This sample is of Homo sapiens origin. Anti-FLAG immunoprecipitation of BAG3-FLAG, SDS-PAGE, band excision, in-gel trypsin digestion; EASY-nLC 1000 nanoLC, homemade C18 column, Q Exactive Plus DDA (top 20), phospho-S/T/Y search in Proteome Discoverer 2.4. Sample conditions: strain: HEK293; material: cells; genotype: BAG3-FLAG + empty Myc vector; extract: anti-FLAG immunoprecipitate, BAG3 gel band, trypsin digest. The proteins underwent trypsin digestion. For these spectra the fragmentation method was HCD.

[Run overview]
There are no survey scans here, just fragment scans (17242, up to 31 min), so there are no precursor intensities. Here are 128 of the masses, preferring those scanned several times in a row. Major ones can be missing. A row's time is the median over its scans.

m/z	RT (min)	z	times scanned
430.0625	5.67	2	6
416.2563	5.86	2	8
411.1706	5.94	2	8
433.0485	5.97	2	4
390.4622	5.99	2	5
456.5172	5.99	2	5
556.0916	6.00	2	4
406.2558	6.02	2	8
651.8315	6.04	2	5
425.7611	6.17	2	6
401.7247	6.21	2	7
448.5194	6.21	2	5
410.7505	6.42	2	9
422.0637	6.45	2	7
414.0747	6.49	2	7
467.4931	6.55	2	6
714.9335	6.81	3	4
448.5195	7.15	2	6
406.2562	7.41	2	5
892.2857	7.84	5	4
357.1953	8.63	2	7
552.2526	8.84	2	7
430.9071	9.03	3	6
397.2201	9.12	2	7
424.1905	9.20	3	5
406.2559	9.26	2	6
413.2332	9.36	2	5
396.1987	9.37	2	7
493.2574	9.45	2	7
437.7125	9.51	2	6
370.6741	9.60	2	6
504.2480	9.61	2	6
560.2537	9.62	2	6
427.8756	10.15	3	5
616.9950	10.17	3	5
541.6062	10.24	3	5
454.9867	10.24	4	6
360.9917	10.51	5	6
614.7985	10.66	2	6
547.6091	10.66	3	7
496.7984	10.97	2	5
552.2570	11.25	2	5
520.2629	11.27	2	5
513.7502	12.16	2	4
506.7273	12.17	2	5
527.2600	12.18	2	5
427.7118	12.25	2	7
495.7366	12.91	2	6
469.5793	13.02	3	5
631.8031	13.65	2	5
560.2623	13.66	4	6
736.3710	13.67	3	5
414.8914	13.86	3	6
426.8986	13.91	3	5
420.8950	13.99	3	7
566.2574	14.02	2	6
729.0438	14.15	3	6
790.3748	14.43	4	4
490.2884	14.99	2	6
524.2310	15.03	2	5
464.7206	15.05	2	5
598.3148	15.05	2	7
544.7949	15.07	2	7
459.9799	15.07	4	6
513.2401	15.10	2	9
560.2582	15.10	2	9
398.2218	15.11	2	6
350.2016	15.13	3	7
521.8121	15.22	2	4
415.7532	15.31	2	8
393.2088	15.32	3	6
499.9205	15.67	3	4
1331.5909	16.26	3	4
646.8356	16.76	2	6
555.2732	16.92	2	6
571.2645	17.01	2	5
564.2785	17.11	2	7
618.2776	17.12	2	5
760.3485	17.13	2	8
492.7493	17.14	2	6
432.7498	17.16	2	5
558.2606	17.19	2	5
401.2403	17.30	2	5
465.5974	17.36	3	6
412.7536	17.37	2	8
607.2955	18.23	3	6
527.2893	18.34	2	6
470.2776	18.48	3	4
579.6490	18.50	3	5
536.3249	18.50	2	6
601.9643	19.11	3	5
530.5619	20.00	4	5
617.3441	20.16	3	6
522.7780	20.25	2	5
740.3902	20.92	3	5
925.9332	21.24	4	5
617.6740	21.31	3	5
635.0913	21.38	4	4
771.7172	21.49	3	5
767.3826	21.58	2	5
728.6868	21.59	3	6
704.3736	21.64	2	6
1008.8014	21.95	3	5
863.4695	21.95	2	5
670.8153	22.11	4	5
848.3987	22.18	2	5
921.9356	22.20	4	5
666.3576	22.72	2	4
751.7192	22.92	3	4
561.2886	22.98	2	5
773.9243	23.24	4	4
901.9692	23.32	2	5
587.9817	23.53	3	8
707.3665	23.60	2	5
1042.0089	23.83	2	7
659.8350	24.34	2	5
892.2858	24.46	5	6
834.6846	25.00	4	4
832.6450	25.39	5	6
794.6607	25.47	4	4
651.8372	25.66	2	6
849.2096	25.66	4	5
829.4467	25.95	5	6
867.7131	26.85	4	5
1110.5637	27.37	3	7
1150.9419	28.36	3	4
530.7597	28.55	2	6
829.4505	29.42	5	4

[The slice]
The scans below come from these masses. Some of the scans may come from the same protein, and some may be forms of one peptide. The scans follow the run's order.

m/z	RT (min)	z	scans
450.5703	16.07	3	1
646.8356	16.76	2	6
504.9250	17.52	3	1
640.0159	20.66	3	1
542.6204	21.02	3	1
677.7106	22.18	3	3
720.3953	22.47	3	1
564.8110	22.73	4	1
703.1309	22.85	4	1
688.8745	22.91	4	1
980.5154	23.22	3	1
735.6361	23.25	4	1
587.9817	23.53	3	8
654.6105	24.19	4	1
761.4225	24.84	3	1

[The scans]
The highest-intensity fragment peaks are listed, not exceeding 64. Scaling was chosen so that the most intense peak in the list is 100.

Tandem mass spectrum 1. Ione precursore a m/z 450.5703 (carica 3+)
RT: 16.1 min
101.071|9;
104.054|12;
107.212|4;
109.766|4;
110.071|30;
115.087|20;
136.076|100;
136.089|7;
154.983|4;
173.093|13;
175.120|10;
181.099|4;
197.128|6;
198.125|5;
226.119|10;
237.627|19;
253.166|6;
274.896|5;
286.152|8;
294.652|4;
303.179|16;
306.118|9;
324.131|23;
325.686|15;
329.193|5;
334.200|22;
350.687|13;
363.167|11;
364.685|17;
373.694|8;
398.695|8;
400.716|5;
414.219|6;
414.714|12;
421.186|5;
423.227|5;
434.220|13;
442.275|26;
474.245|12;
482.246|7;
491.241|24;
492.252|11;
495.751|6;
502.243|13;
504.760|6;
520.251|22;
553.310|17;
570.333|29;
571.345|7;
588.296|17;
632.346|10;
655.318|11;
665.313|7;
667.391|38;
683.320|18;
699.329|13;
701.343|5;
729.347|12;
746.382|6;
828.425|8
Fragment annotation: 173.093 y_2 +PG, 329.193 y_3 +R, 442.275 y_4 +L, 570.333 y_5 +Q, 667.391 y_6 +P, 334.200 y_6++, 324.131 b_3 +EGH, 421.186 b_4 +P, 520.251 b_5 +V, 683.320 b_6 +Y, 553.310 y_5-NH3, 325.686 y_6-NH3++, 306.118 b_3-H2O, 502.243 b_5-H2O, 665.313 b_6-H2O, 655.318 a_6, 197.128 internal PV, 198.125 internal PQ-CO, 226.119 internal PQ, 101.071 imm Q, 110.071 imm H, 136.076 imm Y
Assignment: EGHPVYPQLRPG (prob. 0.99)
Source protein: BAG family molecular chaperone regulator 3 (BAG3, O95817)

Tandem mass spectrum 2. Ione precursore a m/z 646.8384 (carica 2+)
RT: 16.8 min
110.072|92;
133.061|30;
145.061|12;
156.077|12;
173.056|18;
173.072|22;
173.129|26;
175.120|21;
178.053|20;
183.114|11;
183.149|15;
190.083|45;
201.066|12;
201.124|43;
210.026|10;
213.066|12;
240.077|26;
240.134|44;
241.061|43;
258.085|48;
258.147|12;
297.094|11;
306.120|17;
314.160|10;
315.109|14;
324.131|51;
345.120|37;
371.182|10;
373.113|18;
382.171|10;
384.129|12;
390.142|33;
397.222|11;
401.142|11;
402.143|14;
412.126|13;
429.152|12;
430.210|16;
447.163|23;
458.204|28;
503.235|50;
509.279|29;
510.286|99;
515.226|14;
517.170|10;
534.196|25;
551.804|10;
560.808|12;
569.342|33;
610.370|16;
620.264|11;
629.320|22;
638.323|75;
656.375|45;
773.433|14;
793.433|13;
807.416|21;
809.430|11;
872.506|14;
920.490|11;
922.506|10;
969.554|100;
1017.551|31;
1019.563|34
Fragment annotation: 610.370 y_5, 773.433 y_6 +Y, 872.506 y_7 +V, 969.554 y_8 +P, 324.131 b_3 +EGH, 306.120 b_3-H2O, 638.323 precursor-NH3++, 110.072 imm H
Assignment: EGHPVYPQLRP (prob. 0.65); other (prob. 0.35)
Source protein: BAG family molecular chaperone regulator 3 (BAG3, O95817), if the peptide is right

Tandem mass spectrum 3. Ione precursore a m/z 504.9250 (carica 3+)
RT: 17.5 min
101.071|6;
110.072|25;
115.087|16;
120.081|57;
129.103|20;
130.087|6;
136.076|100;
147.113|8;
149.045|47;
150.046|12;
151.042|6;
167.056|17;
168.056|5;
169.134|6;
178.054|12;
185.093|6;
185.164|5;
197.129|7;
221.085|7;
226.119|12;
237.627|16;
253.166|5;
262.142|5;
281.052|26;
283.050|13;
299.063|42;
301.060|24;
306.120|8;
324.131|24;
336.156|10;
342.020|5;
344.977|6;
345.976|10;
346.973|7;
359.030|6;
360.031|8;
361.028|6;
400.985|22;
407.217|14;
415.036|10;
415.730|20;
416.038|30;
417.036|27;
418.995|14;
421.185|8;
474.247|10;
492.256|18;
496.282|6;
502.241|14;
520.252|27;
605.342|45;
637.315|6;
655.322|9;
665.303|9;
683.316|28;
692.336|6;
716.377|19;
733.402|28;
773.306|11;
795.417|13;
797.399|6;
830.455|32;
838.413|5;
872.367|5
Against scan 1, this peptide measures about 163.06 Da heavier. The peaks in common include scan 1's b_3, b_4, b_5 and b_6. Shifted by that mass: that scan's y_2 to 336.156 (y_3 here), y_3 to 492.256 (y_4 here), y_4 to 605.342 (y_5 here), y_5 to 733.402 (y_6 here), y_6 to 830.455 (y_7 here).
Fragment annotation: 336.156 y_3 +PGY, 492.256 y_4 +R, 605.342 y_5 +L, 733.402 y_6 +Q, 830.455 y_7 +P, 415.730 y_7++, 324.131 b_3 +EGH, 421.185 b_4 +P, 520.252 b_5 +V, 683.316 b_6 +Y, 474.247 y_4-H2O, 716.377 y_6-NH3, 407.217 y_7-NH3++, 306.120 b_3-H2O, 502.241 b_5-H2O, 665.303 b_6-H2O, 655.322 a_6, 169.134 internal PV-CO, 197.129 internal PV, 226.119 internal PQ, 101.071 imm Q, 110.072 imm H, 136.076 imm Y
Assignment: EGHPVYPQLRPGY (prob. 0.99)
Source protein: BAG family molecular chaperone regulator 3 (BAG3, O95817)

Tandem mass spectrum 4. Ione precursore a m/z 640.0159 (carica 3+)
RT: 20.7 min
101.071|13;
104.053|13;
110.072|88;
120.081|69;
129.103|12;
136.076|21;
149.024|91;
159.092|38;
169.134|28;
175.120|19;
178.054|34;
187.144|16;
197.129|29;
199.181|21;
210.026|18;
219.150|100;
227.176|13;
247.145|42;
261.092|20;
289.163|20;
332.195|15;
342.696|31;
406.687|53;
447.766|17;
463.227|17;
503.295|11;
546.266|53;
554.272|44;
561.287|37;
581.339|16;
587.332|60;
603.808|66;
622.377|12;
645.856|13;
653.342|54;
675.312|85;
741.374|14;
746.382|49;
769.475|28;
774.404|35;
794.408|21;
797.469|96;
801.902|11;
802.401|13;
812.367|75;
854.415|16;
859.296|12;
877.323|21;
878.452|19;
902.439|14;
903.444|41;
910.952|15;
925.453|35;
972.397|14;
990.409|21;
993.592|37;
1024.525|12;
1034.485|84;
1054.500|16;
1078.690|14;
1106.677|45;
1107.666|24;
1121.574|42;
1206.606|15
Fragment annotation: 175.120 y_1 +R, 289.163 y_2 +N, 546.266 y_5 +GAE, 675.312 y_6 +E, 812.367 y_7 +H, 406.687 y_7++, 925.453 y_8 +L, 463.227 y_8++, 1024.525 y_9 +V, 1121.574 y_10 +P, 561.287 y_10++, 587.332 b_5, 342.696 b_6++ +P, 797.469 b_7 +I, 447.766 b_8++ +P, 993.592 b_9 +V, 1106.677 b_10 +L, 622.377 b_11++ +H, 769.475 a_7, 169.134 internal PV-CO, 197.129 internal PV, 110.072 imm H, 136.076 imm Y
Assignment: RPGYIPIPVLHEGAENR (prob. 0.99)
Source protein: BAG family molecular chaperone regulator 3 (BAG3, O95817)

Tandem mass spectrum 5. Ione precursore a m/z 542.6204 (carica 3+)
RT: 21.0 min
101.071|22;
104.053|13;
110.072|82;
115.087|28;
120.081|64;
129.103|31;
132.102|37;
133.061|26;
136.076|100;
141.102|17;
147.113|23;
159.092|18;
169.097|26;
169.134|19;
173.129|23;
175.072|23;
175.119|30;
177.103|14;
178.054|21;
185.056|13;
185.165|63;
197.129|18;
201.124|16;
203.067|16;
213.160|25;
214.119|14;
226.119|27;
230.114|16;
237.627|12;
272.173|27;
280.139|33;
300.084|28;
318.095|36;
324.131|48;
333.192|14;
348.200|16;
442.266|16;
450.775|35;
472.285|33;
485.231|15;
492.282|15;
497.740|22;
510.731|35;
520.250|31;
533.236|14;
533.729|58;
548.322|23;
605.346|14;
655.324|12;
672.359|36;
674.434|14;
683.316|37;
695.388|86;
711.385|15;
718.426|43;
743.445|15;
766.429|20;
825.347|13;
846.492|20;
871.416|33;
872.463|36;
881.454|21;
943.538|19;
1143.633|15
Against scan 3, the neutral mass is about 113.09 Da heavier. Shared peaks include that scan's b_3, b_5 and b_6. Shifted by that mass: scan 3's y_4 to 605.346 (y_5 here), y_5 to 718.426 (y_6 here), y_6 to 846.492 (y_7 here), y_7 to 943.538 (y_8 here).
Fragment annotation: 132.102 y_1 +I, 605.346 y_5, 718.426 y_6 +L, 846.492 y_7 +Q, 943.538 y_8 +P, 324.131 b_3 +EGH, 520.250 b_5 +PV, 683.316 b_6 +Y, 655.324 a_6, 101.071 imm Q, 110.072 imm H, 136.076 imm Y
Assignment: EGHPVYPQLRPGYI (prob. 0.99)
Source protein: BAG family molecular chaperone regulator 3 (BAG3, O95817)

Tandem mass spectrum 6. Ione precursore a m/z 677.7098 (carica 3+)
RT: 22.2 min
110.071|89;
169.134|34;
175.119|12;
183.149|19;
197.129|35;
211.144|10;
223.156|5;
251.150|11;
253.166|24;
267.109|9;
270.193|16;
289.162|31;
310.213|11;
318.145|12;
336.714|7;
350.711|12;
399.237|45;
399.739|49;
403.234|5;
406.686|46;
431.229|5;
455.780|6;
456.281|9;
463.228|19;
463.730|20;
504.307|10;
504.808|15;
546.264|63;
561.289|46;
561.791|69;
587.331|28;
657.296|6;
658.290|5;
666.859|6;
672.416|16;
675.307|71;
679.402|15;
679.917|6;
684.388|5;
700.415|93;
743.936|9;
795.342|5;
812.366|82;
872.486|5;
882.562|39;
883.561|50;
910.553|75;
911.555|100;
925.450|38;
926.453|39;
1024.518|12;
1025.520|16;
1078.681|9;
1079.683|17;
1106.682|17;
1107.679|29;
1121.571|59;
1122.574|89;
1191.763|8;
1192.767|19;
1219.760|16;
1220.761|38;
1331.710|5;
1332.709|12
Relative to scan 4, this peptide measures about 113.08 Da heavier. Recurring here: that scan's y_6, y_7, y_7++, y_8, y_8++, y_9, y_10 and y_10++. Shifted by that mass, divided by the ion's charge: scan 4's b_5 to 700.415 (b_6 here), b_6++ to 399.237 (b_7++ here), b_7 to 910.553 (b_8 here), b_8++ to 504.307 (b_9++ here), b_9 to 1106.682 (b_10 here).
Fragment annotation: 175.119 y_1 +R, 289.162 y_2 +N, 546.264 y_5 +GAE, 675.307 y_6 +E, 812.366 y_7 +H, 406.686 y_7++, 925.450 y_8 +L, 463.228 y_8++, 1024.518 y_9 +V, 1121.571 y_10 +P, 561.289 y_10++, 1331.710 y_12 +PI, 270.193 b_2 +LR, 587.331 b_5 +PGY, 700.415 b_6 +I, 350.711 b_6++, 399.237 b_7++ +P, 910.553 b_8 +I, 455.780 b_8++, 504.307 b_9++ +P, 1106.682 b_10 +V, 1219.760 b_11 +L, 657.296 y_6-H2O, 795.342 y_7-NH3, 253.166 b_2-NH3, 672.416 a_6, 882.562 a_8, 1078.681 a_10, 1191.763 a_11, 169.134 internal PV-CO, 183.149 internal IP-CO, 197.129 internal PV, 211.144 internal IP, 223.156 internal LH-CO, 251.150 internal LH, 267.109 internal HE, 310.213 internal IPV, 318.145 internal PGY, 431.229 internal PGYI, 110.071 imm H, 463.730 y_8++ isotope, 926.453 y_8 isotope, 1025.520 y_9 isotope
Assignment: LRPGYIPIPVLHEGAENR (prob. 0.99)
Source protein: BAG family molecular chaperone regulator 3 (BAG3, O95817)

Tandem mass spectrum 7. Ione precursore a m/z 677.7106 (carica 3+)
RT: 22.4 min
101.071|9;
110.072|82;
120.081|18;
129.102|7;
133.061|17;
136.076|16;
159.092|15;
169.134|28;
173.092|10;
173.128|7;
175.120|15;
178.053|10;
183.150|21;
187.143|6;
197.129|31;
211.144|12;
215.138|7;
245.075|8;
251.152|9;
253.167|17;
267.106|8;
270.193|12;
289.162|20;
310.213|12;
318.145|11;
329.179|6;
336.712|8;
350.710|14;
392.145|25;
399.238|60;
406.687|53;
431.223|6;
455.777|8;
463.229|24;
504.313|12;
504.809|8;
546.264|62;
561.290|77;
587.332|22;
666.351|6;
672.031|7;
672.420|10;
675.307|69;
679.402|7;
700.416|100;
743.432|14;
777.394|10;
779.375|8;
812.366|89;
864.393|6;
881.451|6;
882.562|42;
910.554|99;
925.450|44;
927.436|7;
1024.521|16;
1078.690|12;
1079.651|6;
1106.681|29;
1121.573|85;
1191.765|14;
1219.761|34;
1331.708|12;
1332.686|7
The same precursor as scan 6 and at about the same time. Shared peaks include scan 6's y_7, y_7++, y_8, y_8++, y_9, y_10, y_10++ and y_12.
Fragment annotation: 175.120 y_1 +R, 289.162 y_2 +N, 546.264 y_5 +GAE, 675.307 y_6 +E, 812.366 y_7 +H, 406.687 y_7++, 925.450 y_8 +L, 463.229 y_8++, 1024.521 y_9 +V, 1121.573 y_10 +P, 561.290 y_10++, 1331.708 y_12 +PI, 270.193 b_2 +LR, 587.332 b_5 +PGY, 700.416 b_6 +I, 350.710 b_6++, 399.238 b_7++ +P, 910.554 b_8 +I, 455.777 b_8++, 1106.681 b_10 +PV, 1219.761 b_11 +L, 743.432 b_13++ +HE, 253.167 b_2-NH3, 672.420 a_6, 882.562 a_8, 1191.765 a_11, 672.031 precursor-NH3+++, 169.134 internal PV-CO, 183.150 internal IP-CO, 197.129 internal PV, 211.144 internal IP, 251.152 internal LH, 310.213 internal IPV, 318.145 internal PGY, 110.072 imm H, 136.076 imm Y
Assignment: LRPGYIPIPVLHEGAENR (prob. 0.99)
Source protein: BAG family molecular chaperone regulator 3 (BAG3, O95817)

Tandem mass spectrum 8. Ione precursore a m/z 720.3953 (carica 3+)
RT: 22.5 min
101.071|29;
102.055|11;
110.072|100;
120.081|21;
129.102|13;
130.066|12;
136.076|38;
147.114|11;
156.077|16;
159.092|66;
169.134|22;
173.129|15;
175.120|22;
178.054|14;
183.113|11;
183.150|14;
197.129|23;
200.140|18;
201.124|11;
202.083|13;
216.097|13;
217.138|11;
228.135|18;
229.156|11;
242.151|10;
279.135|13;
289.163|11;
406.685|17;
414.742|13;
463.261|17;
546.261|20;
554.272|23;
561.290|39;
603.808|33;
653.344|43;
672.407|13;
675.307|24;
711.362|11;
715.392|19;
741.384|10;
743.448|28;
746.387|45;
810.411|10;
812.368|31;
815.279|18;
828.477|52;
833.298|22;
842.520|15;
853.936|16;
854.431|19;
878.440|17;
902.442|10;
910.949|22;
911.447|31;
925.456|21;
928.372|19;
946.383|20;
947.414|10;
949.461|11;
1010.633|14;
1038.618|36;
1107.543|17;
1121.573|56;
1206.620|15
Relative to scan 7, the neutral mass is about 128.05 Da heavier. Recurring here: scan 7's y_2, y_5, y_6, y_7, y_7++, y_8, y_10 and y_10++. Shifted by that mass, divided by the ion's charge: that scan's b_5 to 715.392 (b_6 here), b_6 to 828.477 (b_7 here), b_6++ to 414.742 (b_7++ here), b_8 to 1038.618 (b_9 here).
Fragment annotation: 175.120 y_1 +R, 289.163 y_2 +N, 546.261 y_5 +GAE, 675.307 y_6 +E, 812.368 y_7 +H, 406.685 y_7++, 925.456 y_8 +L, 1121.573 y_10 +PV, 561.290 y_10++, 242.151 b_2 +QL, 715.392 b_6, 828.477 b_7 +I, 414.742 b_7++, 1038.618 b_9 +PI, 101.071 a_1, 102.055 imm E, 110.072 imm H, 136.076 imm Y
Assignment: QLRPGYIPIPVLHEGAENR (prob. 0.98)
Source protein: BAG family molecular chaperone regulator 3 (BAG3, O95817)

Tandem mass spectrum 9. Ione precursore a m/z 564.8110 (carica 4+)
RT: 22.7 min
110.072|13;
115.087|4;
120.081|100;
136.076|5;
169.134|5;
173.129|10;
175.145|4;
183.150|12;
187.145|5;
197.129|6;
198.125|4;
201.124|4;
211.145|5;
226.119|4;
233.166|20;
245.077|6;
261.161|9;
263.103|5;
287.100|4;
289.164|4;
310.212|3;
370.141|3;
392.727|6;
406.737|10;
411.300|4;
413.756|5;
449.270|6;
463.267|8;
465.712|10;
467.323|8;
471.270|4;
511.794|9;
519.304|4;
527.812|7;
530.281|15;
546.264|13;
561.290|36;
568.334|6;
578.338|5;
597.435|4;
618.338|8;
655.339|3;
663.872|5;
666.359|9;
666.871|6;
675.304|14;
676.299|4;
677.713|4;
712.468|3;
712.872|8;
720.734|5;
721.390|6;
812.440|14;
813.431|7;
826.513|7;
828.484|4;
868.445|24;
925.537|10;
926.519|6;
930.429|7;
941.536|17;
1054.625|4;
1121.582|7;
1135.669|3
Compared with scan 8, the neutral mass is about 97.05 Da heavier. Recurring here: scan 8's y_2, y_5, y_6, y_10 and y_10++. Shifted by that mass, divided by the ion's charge: scan 8's b_6 to 812.440 (b_7 here), b_7 to 925.537 (b_8 here), b_7++ to 463.267 (b_8++ here), b_9 to 1135.669 (b_10 here).
Fragment annotation: 289.164 y_2 +NR, 546.264 y_5 +GAE, 675.304 y_6 +E, 1121.582 y_10, 561.290 y_10++, 666.359 y_12++ +PI, 677.713 y_18+++, 226.119 b_2 +PQ, 812.440 b_7, 925.537 b_8 +I, 463.267 b_8++, 511.794 b_9++ +P, 1135.669 b_10 +I, 568.334 b_10++, 198.125 a_2, 310.212 internal IPV, 110.072 imm H, 136.076 imm Y
Assignment: PQLRPGYIPIPVLHEGAENR (prob. 0.90)
Source protein: BAG family molecular chaperone regulator 3 (BAG3, O95817)

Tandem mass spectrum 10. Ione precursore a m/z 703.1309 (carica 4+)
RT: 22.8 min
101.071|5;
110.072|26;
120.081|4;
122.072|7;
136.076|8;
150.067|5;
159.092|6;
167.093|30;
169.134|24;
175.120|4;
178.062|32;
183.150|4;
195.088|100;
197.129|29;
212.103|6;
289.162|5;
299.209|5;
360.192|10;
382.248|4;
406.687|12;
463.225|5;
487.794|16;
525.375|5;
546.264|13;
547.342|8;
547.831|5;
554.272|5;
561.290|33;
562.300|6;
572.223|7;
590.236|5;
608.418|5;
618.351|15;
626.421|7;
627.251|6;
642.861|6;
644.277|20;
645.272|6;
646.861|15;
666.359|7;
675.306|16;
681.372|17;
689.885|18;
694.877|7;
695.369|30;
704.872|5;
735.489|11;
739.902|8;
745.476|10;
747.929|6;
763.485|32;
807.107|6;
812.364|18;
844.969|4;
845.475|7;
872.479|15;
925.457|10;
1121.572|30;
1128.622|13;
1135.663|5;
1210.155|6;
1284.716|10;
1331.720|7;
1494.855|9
Relative to scan 9, this peptide measures about 553.28 Da heavier. Recurring here: scan 9's y_2, y_5, y_6, y_10, y_10++ and y_12++. Shifted by that mass, divided by the ion's charge: that scan's b_8++ to 739.902 (b_13++ here), b_10++ to 844.969 (b_15++ here).
Fragment annotation: 175.120 y_1 +R, 289.162 y_2 +N, 546.264 y_5 +GAE, 675.306 y_6 +E, 812.364 y_7 +H, 406.687 y_7++, 925.457 y_8 +L, 463.225 y_8++, 1121.572 y_10 +PV, 561.290 y_10++, 1331.720 y_12 +PI, 666.359 y_12++, 1128.622 y_20++, 1210.155 y_21++ +Y, 807.107 y_21+++, 872.479 y_23+++ +PV, 195.088 b_2 +GH, 554.272 b_5 +PVY, 739.902 b_13++, 844.969 b_15++ +PI, 167.093 a_2, 169.134 internal PV-CO, 197.129 internal PV, 360.192 internal PVY, 101.071 imm Q, 110.072 imm H, 136.076 imm Y, 845.475 b_15++ isotope
Assignment: GHPVYPQLRPGYIPIPVLHEGAENR (prob. 0.90)
Source protein: BAG family molecular chaperone regulator 3 (BAG3, O95817)

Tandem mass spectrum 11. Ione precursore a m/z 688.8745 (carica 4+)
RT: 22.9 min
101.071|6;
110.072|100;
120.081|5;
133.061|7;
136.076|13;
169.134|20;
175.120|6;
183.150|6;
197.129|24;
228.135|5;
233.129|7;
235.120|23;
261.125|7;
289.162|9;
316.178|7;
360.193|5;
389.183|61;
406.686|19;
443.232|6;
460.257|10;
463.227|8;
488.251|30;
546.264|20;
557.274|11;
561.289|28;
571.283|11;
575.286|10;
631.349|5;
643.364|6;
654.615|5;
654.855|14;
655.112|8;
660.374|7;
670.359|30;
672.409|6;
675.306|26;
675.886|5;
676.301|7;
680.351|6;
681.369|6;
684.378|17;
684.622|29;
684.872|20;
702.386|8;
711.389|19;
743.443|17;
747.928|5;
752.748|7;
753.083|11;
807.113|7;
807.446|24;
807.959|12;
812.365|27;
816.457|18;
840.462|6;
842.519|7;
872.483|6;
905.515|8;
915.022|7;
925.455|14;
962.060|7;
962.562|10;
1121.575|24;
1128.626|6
Relative to scan 10, the neutral mass is about 57.03 Da lighter. Shared peaks include that scan's y_7, y_7++, y_8, y_8++, y_10, y_10++, y_20++ and y_23+++. Moved by the same mass, divided by the ion's charge: that scan's b_13++ to 711.389 (b_12++ here), b_15++ to 816.457 (b_14++ here).
Fragment annotation: 175.120 y_1 +R, 289.162 y_2 +N, 546.264 y_5 +GAE, 675.306 y_6 +E, 812.365 y_7 +H, 406.686 y_7++, 925.455 y_8 +L, 463.227 y_8++, 1121.575 y_10 +PV, 561.289 y_10++, 1128.626 y_20++, 752.748 y_20+++, 872.483 y_23+++ +PVY, 235.120 b_2 +HP, 711.389 b_12++, 816.457 b_14++ +PI, 316.178 b_3-H2O, 702.386 b_12-H2O++, 807.446 b_14-H2O++, 905.515 b_16-H2O++, 962.060 b_17-H2O++, 684.378 precursor-H2O++++, 684.622 precursor-NH3++++, 169.134 internal PV-CO, 197.129 internal PV, 233.129 internal YP-CO, 261.125 internal YP, 360.193 internal PVY, 389.183 internal YPQ, 488.251 internal VYPQ, 101.071 imm Q, 110.072 imm H, 136.076 imm Y, 684.872 precursor-NH3++++ isotope, 753.083 y_20+++ isotope, 962.562 b_17-H2O++ isotope
Assignment: HPVYPQLRPGYIPIPVLHEGAENR (prob. 0.99)
Source protein: BAG family molecular chaperone regulator 3 (BAG3, O95817)

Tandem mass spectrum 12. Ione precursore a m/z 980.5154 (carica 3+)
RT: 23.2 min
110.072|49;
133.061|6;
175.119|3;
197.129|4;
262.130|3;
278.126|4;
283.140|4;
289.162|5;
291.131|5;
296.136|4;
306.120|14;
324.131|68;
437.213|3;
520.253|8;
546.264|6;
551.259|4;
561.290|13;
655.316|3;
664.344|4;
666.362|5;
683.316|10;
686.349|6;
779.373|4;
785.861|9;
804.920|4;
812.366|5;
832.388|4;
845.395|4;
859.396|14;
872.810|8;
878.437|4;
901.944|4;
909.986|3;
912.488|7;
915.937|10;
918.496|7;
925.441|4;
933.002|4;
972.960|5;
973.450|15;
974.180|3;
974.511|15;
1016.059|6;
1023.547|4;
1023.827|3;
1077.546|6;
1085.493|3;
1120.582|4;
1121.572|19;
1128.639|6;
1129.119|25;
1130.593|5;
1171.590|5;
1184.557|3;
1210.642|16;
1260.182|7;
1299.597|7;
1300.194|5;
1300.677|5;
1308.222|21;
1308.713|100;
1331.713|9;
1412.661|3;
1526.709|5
Relative to scan 10, this peptide measures about 130.03 Da heavier. The peaks in common include scan 10's y_2, y_5, y_7, y_8, y_10, y_10++, y_12 and y_12++. Moved by the same mass, divided by the ion's charge: that scan's b_13++ to 804.920 (b_14++ here), b_15++ to 909.986 (b_16++ here).
Fragment annotation: 175.119 y_1 +R, 289.162 y_2 +N, 546.264 y_5 +GAE, 812.366 y_7 +HE, 925.441 y_8 +L, 1121.572 y_10 +PV, 561.290 y_10++, 1331.713 y_12 +PI, 666.362 y_12++, 1016.059 y_18++, 1129.119 y_20++ +PQ[Deamidated], 1210.642 y_21++ +Y, 1260.182 y_22++ +V, 1308.713 y_23++ +P, 872.810 y_23+++, 918.496 y_24+++ +H, 324.131 b_3 +EGH, 520.253 b_5 +PV, 683.316 b_6 +Y, 804.920 b_14++, 909.986 b_16++ +PI, 1120.582 y_20-NH3++, 1300.194 y_23-NH3++, 306.120 b_3-H2O, 296.136 a_3, 974.511 precursor-H2O+++, 197.129 internal PV, 437.213 internal LHEG, 110.072 imm H
Assignment: EGHPVYPQ[Deamidated]LRPGYIPIPVLHEGAENR (prob. 0.85); other (prob. 0.15)
Source protein: BAG family molecular chaperone regulator 3 (BAG3, O95817)

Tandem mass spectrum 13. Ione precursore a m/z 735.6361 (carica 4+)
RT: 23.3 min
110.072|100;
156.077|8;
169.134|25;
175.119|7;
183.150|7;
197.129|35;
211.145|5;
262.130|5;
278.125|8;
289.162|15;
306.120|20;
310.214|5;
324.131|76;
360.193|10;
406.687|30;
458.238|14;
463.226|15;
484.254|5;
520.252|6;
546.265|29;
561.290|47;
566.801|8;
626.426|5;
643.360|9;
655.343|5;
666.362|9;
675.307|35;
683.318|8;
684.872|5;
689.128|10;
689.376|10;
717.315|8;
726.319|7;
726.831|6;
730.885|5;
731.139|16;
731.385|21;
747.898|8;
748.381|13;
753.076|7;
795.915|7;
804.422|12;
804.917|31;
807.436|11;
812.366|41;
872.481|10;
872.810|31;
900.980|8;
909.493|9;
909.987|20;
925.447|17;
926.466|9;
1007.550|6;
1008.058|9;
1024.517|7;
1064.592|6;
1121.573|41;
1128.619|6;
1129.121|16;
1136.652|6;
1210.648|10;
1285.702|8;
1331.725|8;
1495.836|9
Same neutral mass as scan 12, in a different charge state and at about the same time. Shared peaks include that scan's y_8, y_10, y_10++, y_12, y_12++, y_20++, y_21++ and y_23+++.
Fragment annotation: 175.119 y_1 +R, 289.162 y_2 +N, 546.265 y_5 +GAE, 675.307 y_6 +E, 812.366 y_7 +H, 406.687 y_7++, 925.447 y_8 +L, 463.226 y_8++, 1024.517 y_9 +V, 1121.573 y_10 +P, 561.290 y_10++, 1331.725 y_12 +PI, 666.362 y_12++, 804.422 y_14++ +YI, 1129.121 y_20++, 753.076 y_20+++, 1210.648 y_21++ +Y, 807.436 y_21+++, 872.810 y_23+++ +PV, 324.131 b_3 +EGH, 520.252 b_5 +PV, 683.318 b_6 +Y, 748.381 b_13++, 804.917 b_14++ +I, 909.987 b_16++ +PI, 1008.058 b_18++ +PV, 1064.592 b_19++ +L, 1007.550 y_18-NH3++, 306.120 b_3-H2O, 795.915 b_14-H2O++, 900.980 b_16-H2O++, 731.139 precursor-H2O++++, 731.385 precursor-NH3++++, 169.134 internal PV-CO, 183.150 internal IP-CO, 197.129 internal PV, 211.145 internal IP, 310.214 internal IPV, 360.193 internal PVY, 110.072 imm H
Assignment: EGHPVYPQ[Deamidated]LRPGYIPIPVLHEGAENR (prob. 0.90)
Source protein: BAG family molecular chaperone regulator 3 (BAG3, O95817)

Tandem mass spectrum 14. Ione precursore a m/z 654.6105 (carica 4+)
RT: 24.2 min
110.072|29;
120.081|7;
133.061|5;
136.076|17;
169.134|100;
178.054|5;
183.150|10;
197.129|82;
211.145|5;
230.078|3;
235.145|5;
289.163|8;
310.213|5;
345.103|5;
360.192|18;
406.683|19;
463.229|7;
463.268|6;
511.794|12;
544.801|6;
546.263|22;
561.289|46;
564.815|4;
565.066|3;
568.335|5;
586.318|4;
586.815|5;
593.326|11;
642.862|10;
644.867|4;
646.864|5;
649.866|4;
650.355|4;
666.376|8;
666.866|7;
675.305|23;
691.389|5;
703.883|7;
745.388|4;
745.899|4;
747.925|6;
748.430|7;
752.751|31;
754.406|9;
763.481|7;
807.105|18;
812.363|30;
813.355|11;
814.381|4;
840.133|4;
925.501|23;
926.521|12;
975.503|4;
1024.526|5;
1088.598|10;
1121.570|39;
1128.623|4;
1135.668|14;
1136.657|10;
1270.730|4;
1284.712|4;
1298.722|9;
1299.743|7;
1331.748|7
Compared with scan 11, the neutral mass is about 137.06 Da lighter. Recurring here: that scan's y_6, y_7, y_7++, y_8++, y_10, y_10++, y_20++ and y_20+++. Shifted by that mass, divided by the ion's charge: that scan's b_12++ to 642.862 (b_11++ here), b_14++ to 747.925 (b_13++ here).
Fragment annotation: 289.163 y_2 +NR, 546.263 y_5 +GAE, 675.305 y_6 +E, 812.363 y_7 +H, 406.683 y_7++, 463.229 y_8++ +L, 1024.526 y_9 +V, 1121.570 y_10 +P, 561.289 y_10++, 1128.623 y_20++, 752.751 y_20+++, 564.815 y_20++++, 807.105 y_21+++ +Y, 840.133 y_22+++ +V, 197.129 b_2 +PV, 360.192 b_3 +Y, 586.318 b_10++, 1284.712 b_11 +I, 642.862 b_11++, 691.389 b_12++ +P, 747.925 b_13++ +I, 169.134 a_2, 650.355 precursor-NH3++++, 183.150 internal IP-CO, 211.145 internal IP, 310.213 internal IPV, 110.072 imm H, 136.076 imm Y, 565.066 y_20++++ isotope, 586.815 b_10++ isotope, 748.430 b_13++ isotope
Assignment: PVYPQLRPGYIPIPVLHEGAENR (prob. 0.99)
Source protein: BAG family molecular chaperone regulator 3 (BAG3, O95817)

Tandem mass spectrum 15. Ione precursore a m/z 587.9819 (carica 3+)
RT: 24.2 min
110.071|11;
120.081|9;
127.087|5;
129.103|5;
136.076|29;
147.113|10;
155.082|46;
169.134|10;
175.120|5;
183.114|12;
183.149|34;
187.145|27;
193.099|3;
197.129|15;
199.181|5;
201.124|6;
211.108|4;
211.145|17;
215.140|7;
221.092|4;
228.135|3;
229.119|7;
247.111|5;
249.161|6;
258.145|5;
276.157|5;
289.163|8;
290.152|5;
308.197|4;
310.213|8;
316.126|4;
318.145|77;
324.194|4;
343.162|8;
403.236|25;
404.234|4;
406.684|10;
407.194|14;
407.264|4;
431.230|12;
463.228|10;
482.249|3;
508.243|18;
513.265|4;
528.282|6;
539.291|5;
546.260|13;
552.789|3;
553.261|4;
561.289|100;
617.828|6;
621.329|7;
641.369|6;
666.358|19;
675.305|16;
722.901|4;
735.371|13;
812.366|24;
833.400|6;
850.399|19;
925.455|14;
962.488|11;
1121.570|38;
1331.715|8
Relative to scan 4, this peptide measures about 156.10 Da lighter. Shared peaks include that scan's y_5, y_6, y_7, y_7++, y_8, y_8++, y_10 and y_10++. Moved by the same mass: that scan's b_5 to 431.230 (b_4 here), b_7 to 641.369 (b_6 here).
Fragment annotation: 175.120 y_1 +R, 289.163 y_2 +N, 546.260 y_5 +GAE, 675.305 y_6 +E, 812.366 y_7 +H, 406.684 y_7++, 925.455 y_8 +L, 463.228 y_8++, 1121.570 y_10 +PV, 561.289 y_10++, 617.828 y_11++ +I, 1331.715 y_12 +P, 666.358 y_12++, 722.901 y_13++ +I, 155.082 b_2 +PG, 318.145 b_3 +Y, 431.230 b_4 +I, 528.282 b_5 +P, 641.369 b_6 +I, 127.087 a_2, 290.152 a_3, 403.236 a_4, 169.134 internal PV-CO, 183.149 internal IP-CO, 193.099 internal GY-CO, 197.129 internal PV, 211.145 internal IP, 221.092 internal GY, 308.197 internal PIP, 310.213 internal IPV, 407.264 internal PIPV, 110.071 imm H, 136.076 imm Y
Assignment: PGYIPIPVLHEGAENR (prob. 0.99)
Source protein: BAG family molecular chaperone regulator 3 (BAG3, O95817)

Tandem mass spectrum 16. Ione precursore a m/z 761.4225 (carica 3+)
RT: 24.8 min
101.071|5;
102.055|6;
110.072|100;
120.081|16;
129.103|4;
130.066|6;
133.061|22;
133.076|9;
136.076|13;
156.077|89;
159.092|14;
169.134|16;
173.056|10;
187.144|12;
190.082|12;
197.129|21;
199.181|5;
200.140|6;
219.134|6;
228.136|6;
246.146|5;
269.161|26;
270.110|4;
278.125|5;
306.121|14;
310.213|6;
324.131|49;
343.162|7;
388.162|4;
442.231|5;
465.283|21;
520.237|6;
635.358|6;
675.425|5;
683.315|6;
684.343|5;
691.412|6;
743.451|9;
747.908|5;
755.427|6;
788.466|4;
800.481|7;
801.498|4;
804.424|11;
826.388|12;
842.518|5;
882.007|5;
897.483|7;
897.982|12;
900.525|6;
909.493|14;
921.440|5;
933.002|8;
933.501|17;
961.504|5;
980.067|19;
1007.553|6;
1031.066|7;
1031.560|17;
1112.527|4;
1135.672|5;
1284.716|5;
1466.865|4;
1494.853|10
Compared with scan 3, this peptide measures about 769.49 Da heavier. The peaks in common include scan 3's b_3 and b_6. Moved by the same mass, divided by the ion's charge: scan 3's y_7++ to 800.481 (y_14++ here).
Fragment annotation: 156.077 y_1 +H, 269.161 y_2 +L, 465.283 y_4 +PV, 675.425 y_6 +PI, 800.481 y_14++, 882.007 y_15++ +Y, 980.067 y_17++ +PV, 324.131 b_3 +EGH, 683.315 b_6 +PVY, 804.424 b_14++, 909.493 b_16++ +PI, 1007.553 b_18++ +PV, 306.121 b_3-H2O, 102.055 a_1, 169.134 internal PV-CO, 197.129 internal PV, 310.213 internal IPV, 101.071 imm Q, 110.072 imm H, 136.076 imm Y
Assignment: EGHPVYPQLRPGYIPIPVLH (prob. 0.90)
Source protein: BAG family molecular chaperone regulator 3 (BAG3, O95817)

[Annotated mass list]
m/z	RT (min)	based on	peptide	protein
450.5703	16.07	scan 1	EGHPVYPQLRPG	BAG3
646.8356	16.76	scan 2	EGHPVYPQLRP (uncertain)	BAG3, if the peptide is right
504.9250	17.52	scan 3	EGHPVYPQLRPGY	BAG3
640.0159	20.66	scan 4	RPGYIPIPVLHEGAENR	BAG3
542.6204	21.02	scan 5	EGHPVYPQLRPGYI	BAG3
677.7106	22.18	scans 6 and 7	LRPGYIPIPVLHEGAENR	BAG3
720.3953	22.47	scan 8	QLRPGYIPIPVLHEGAENR	BAG3
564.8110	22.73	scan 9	PQLRPGYIPIPVLHEGAENR	BAG3
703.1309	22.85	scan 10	GHPVYPQLRPGYIPIPVLHEGAENR	BAG3
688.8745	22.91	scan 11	HPVYPQLRPGYIPIPVLHEGAENR	BAG3
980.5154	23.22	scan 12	EGHPVYPQ[Deamidated]LRPGYIPIPVLHEGAENR	BAG3
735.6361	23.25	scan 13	EGHPVYPQ[Deamidated]LRPGYIPIPVLHEGAENR	BAG3
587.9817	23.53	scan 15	PGYIPIPVLHEGAENR	BAG3
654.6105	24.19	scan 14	PVYPQLRPGYIPIPVLHEGAENR	BAG3
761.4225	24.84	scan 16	EGHPVYPQLRPGYIPIPVLH	BAG3

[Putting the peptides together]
- Scans 1, 3, 4, 5, 6, 7, 8, 9, 10, 11, 12, 13, 14, 15 and 16: 13 peptides of BAG family molecular chaperone regulator 3 (BAG3, O95817). These scans cover residues 81-106 of its 575 residues. Scan 2 may belong here too.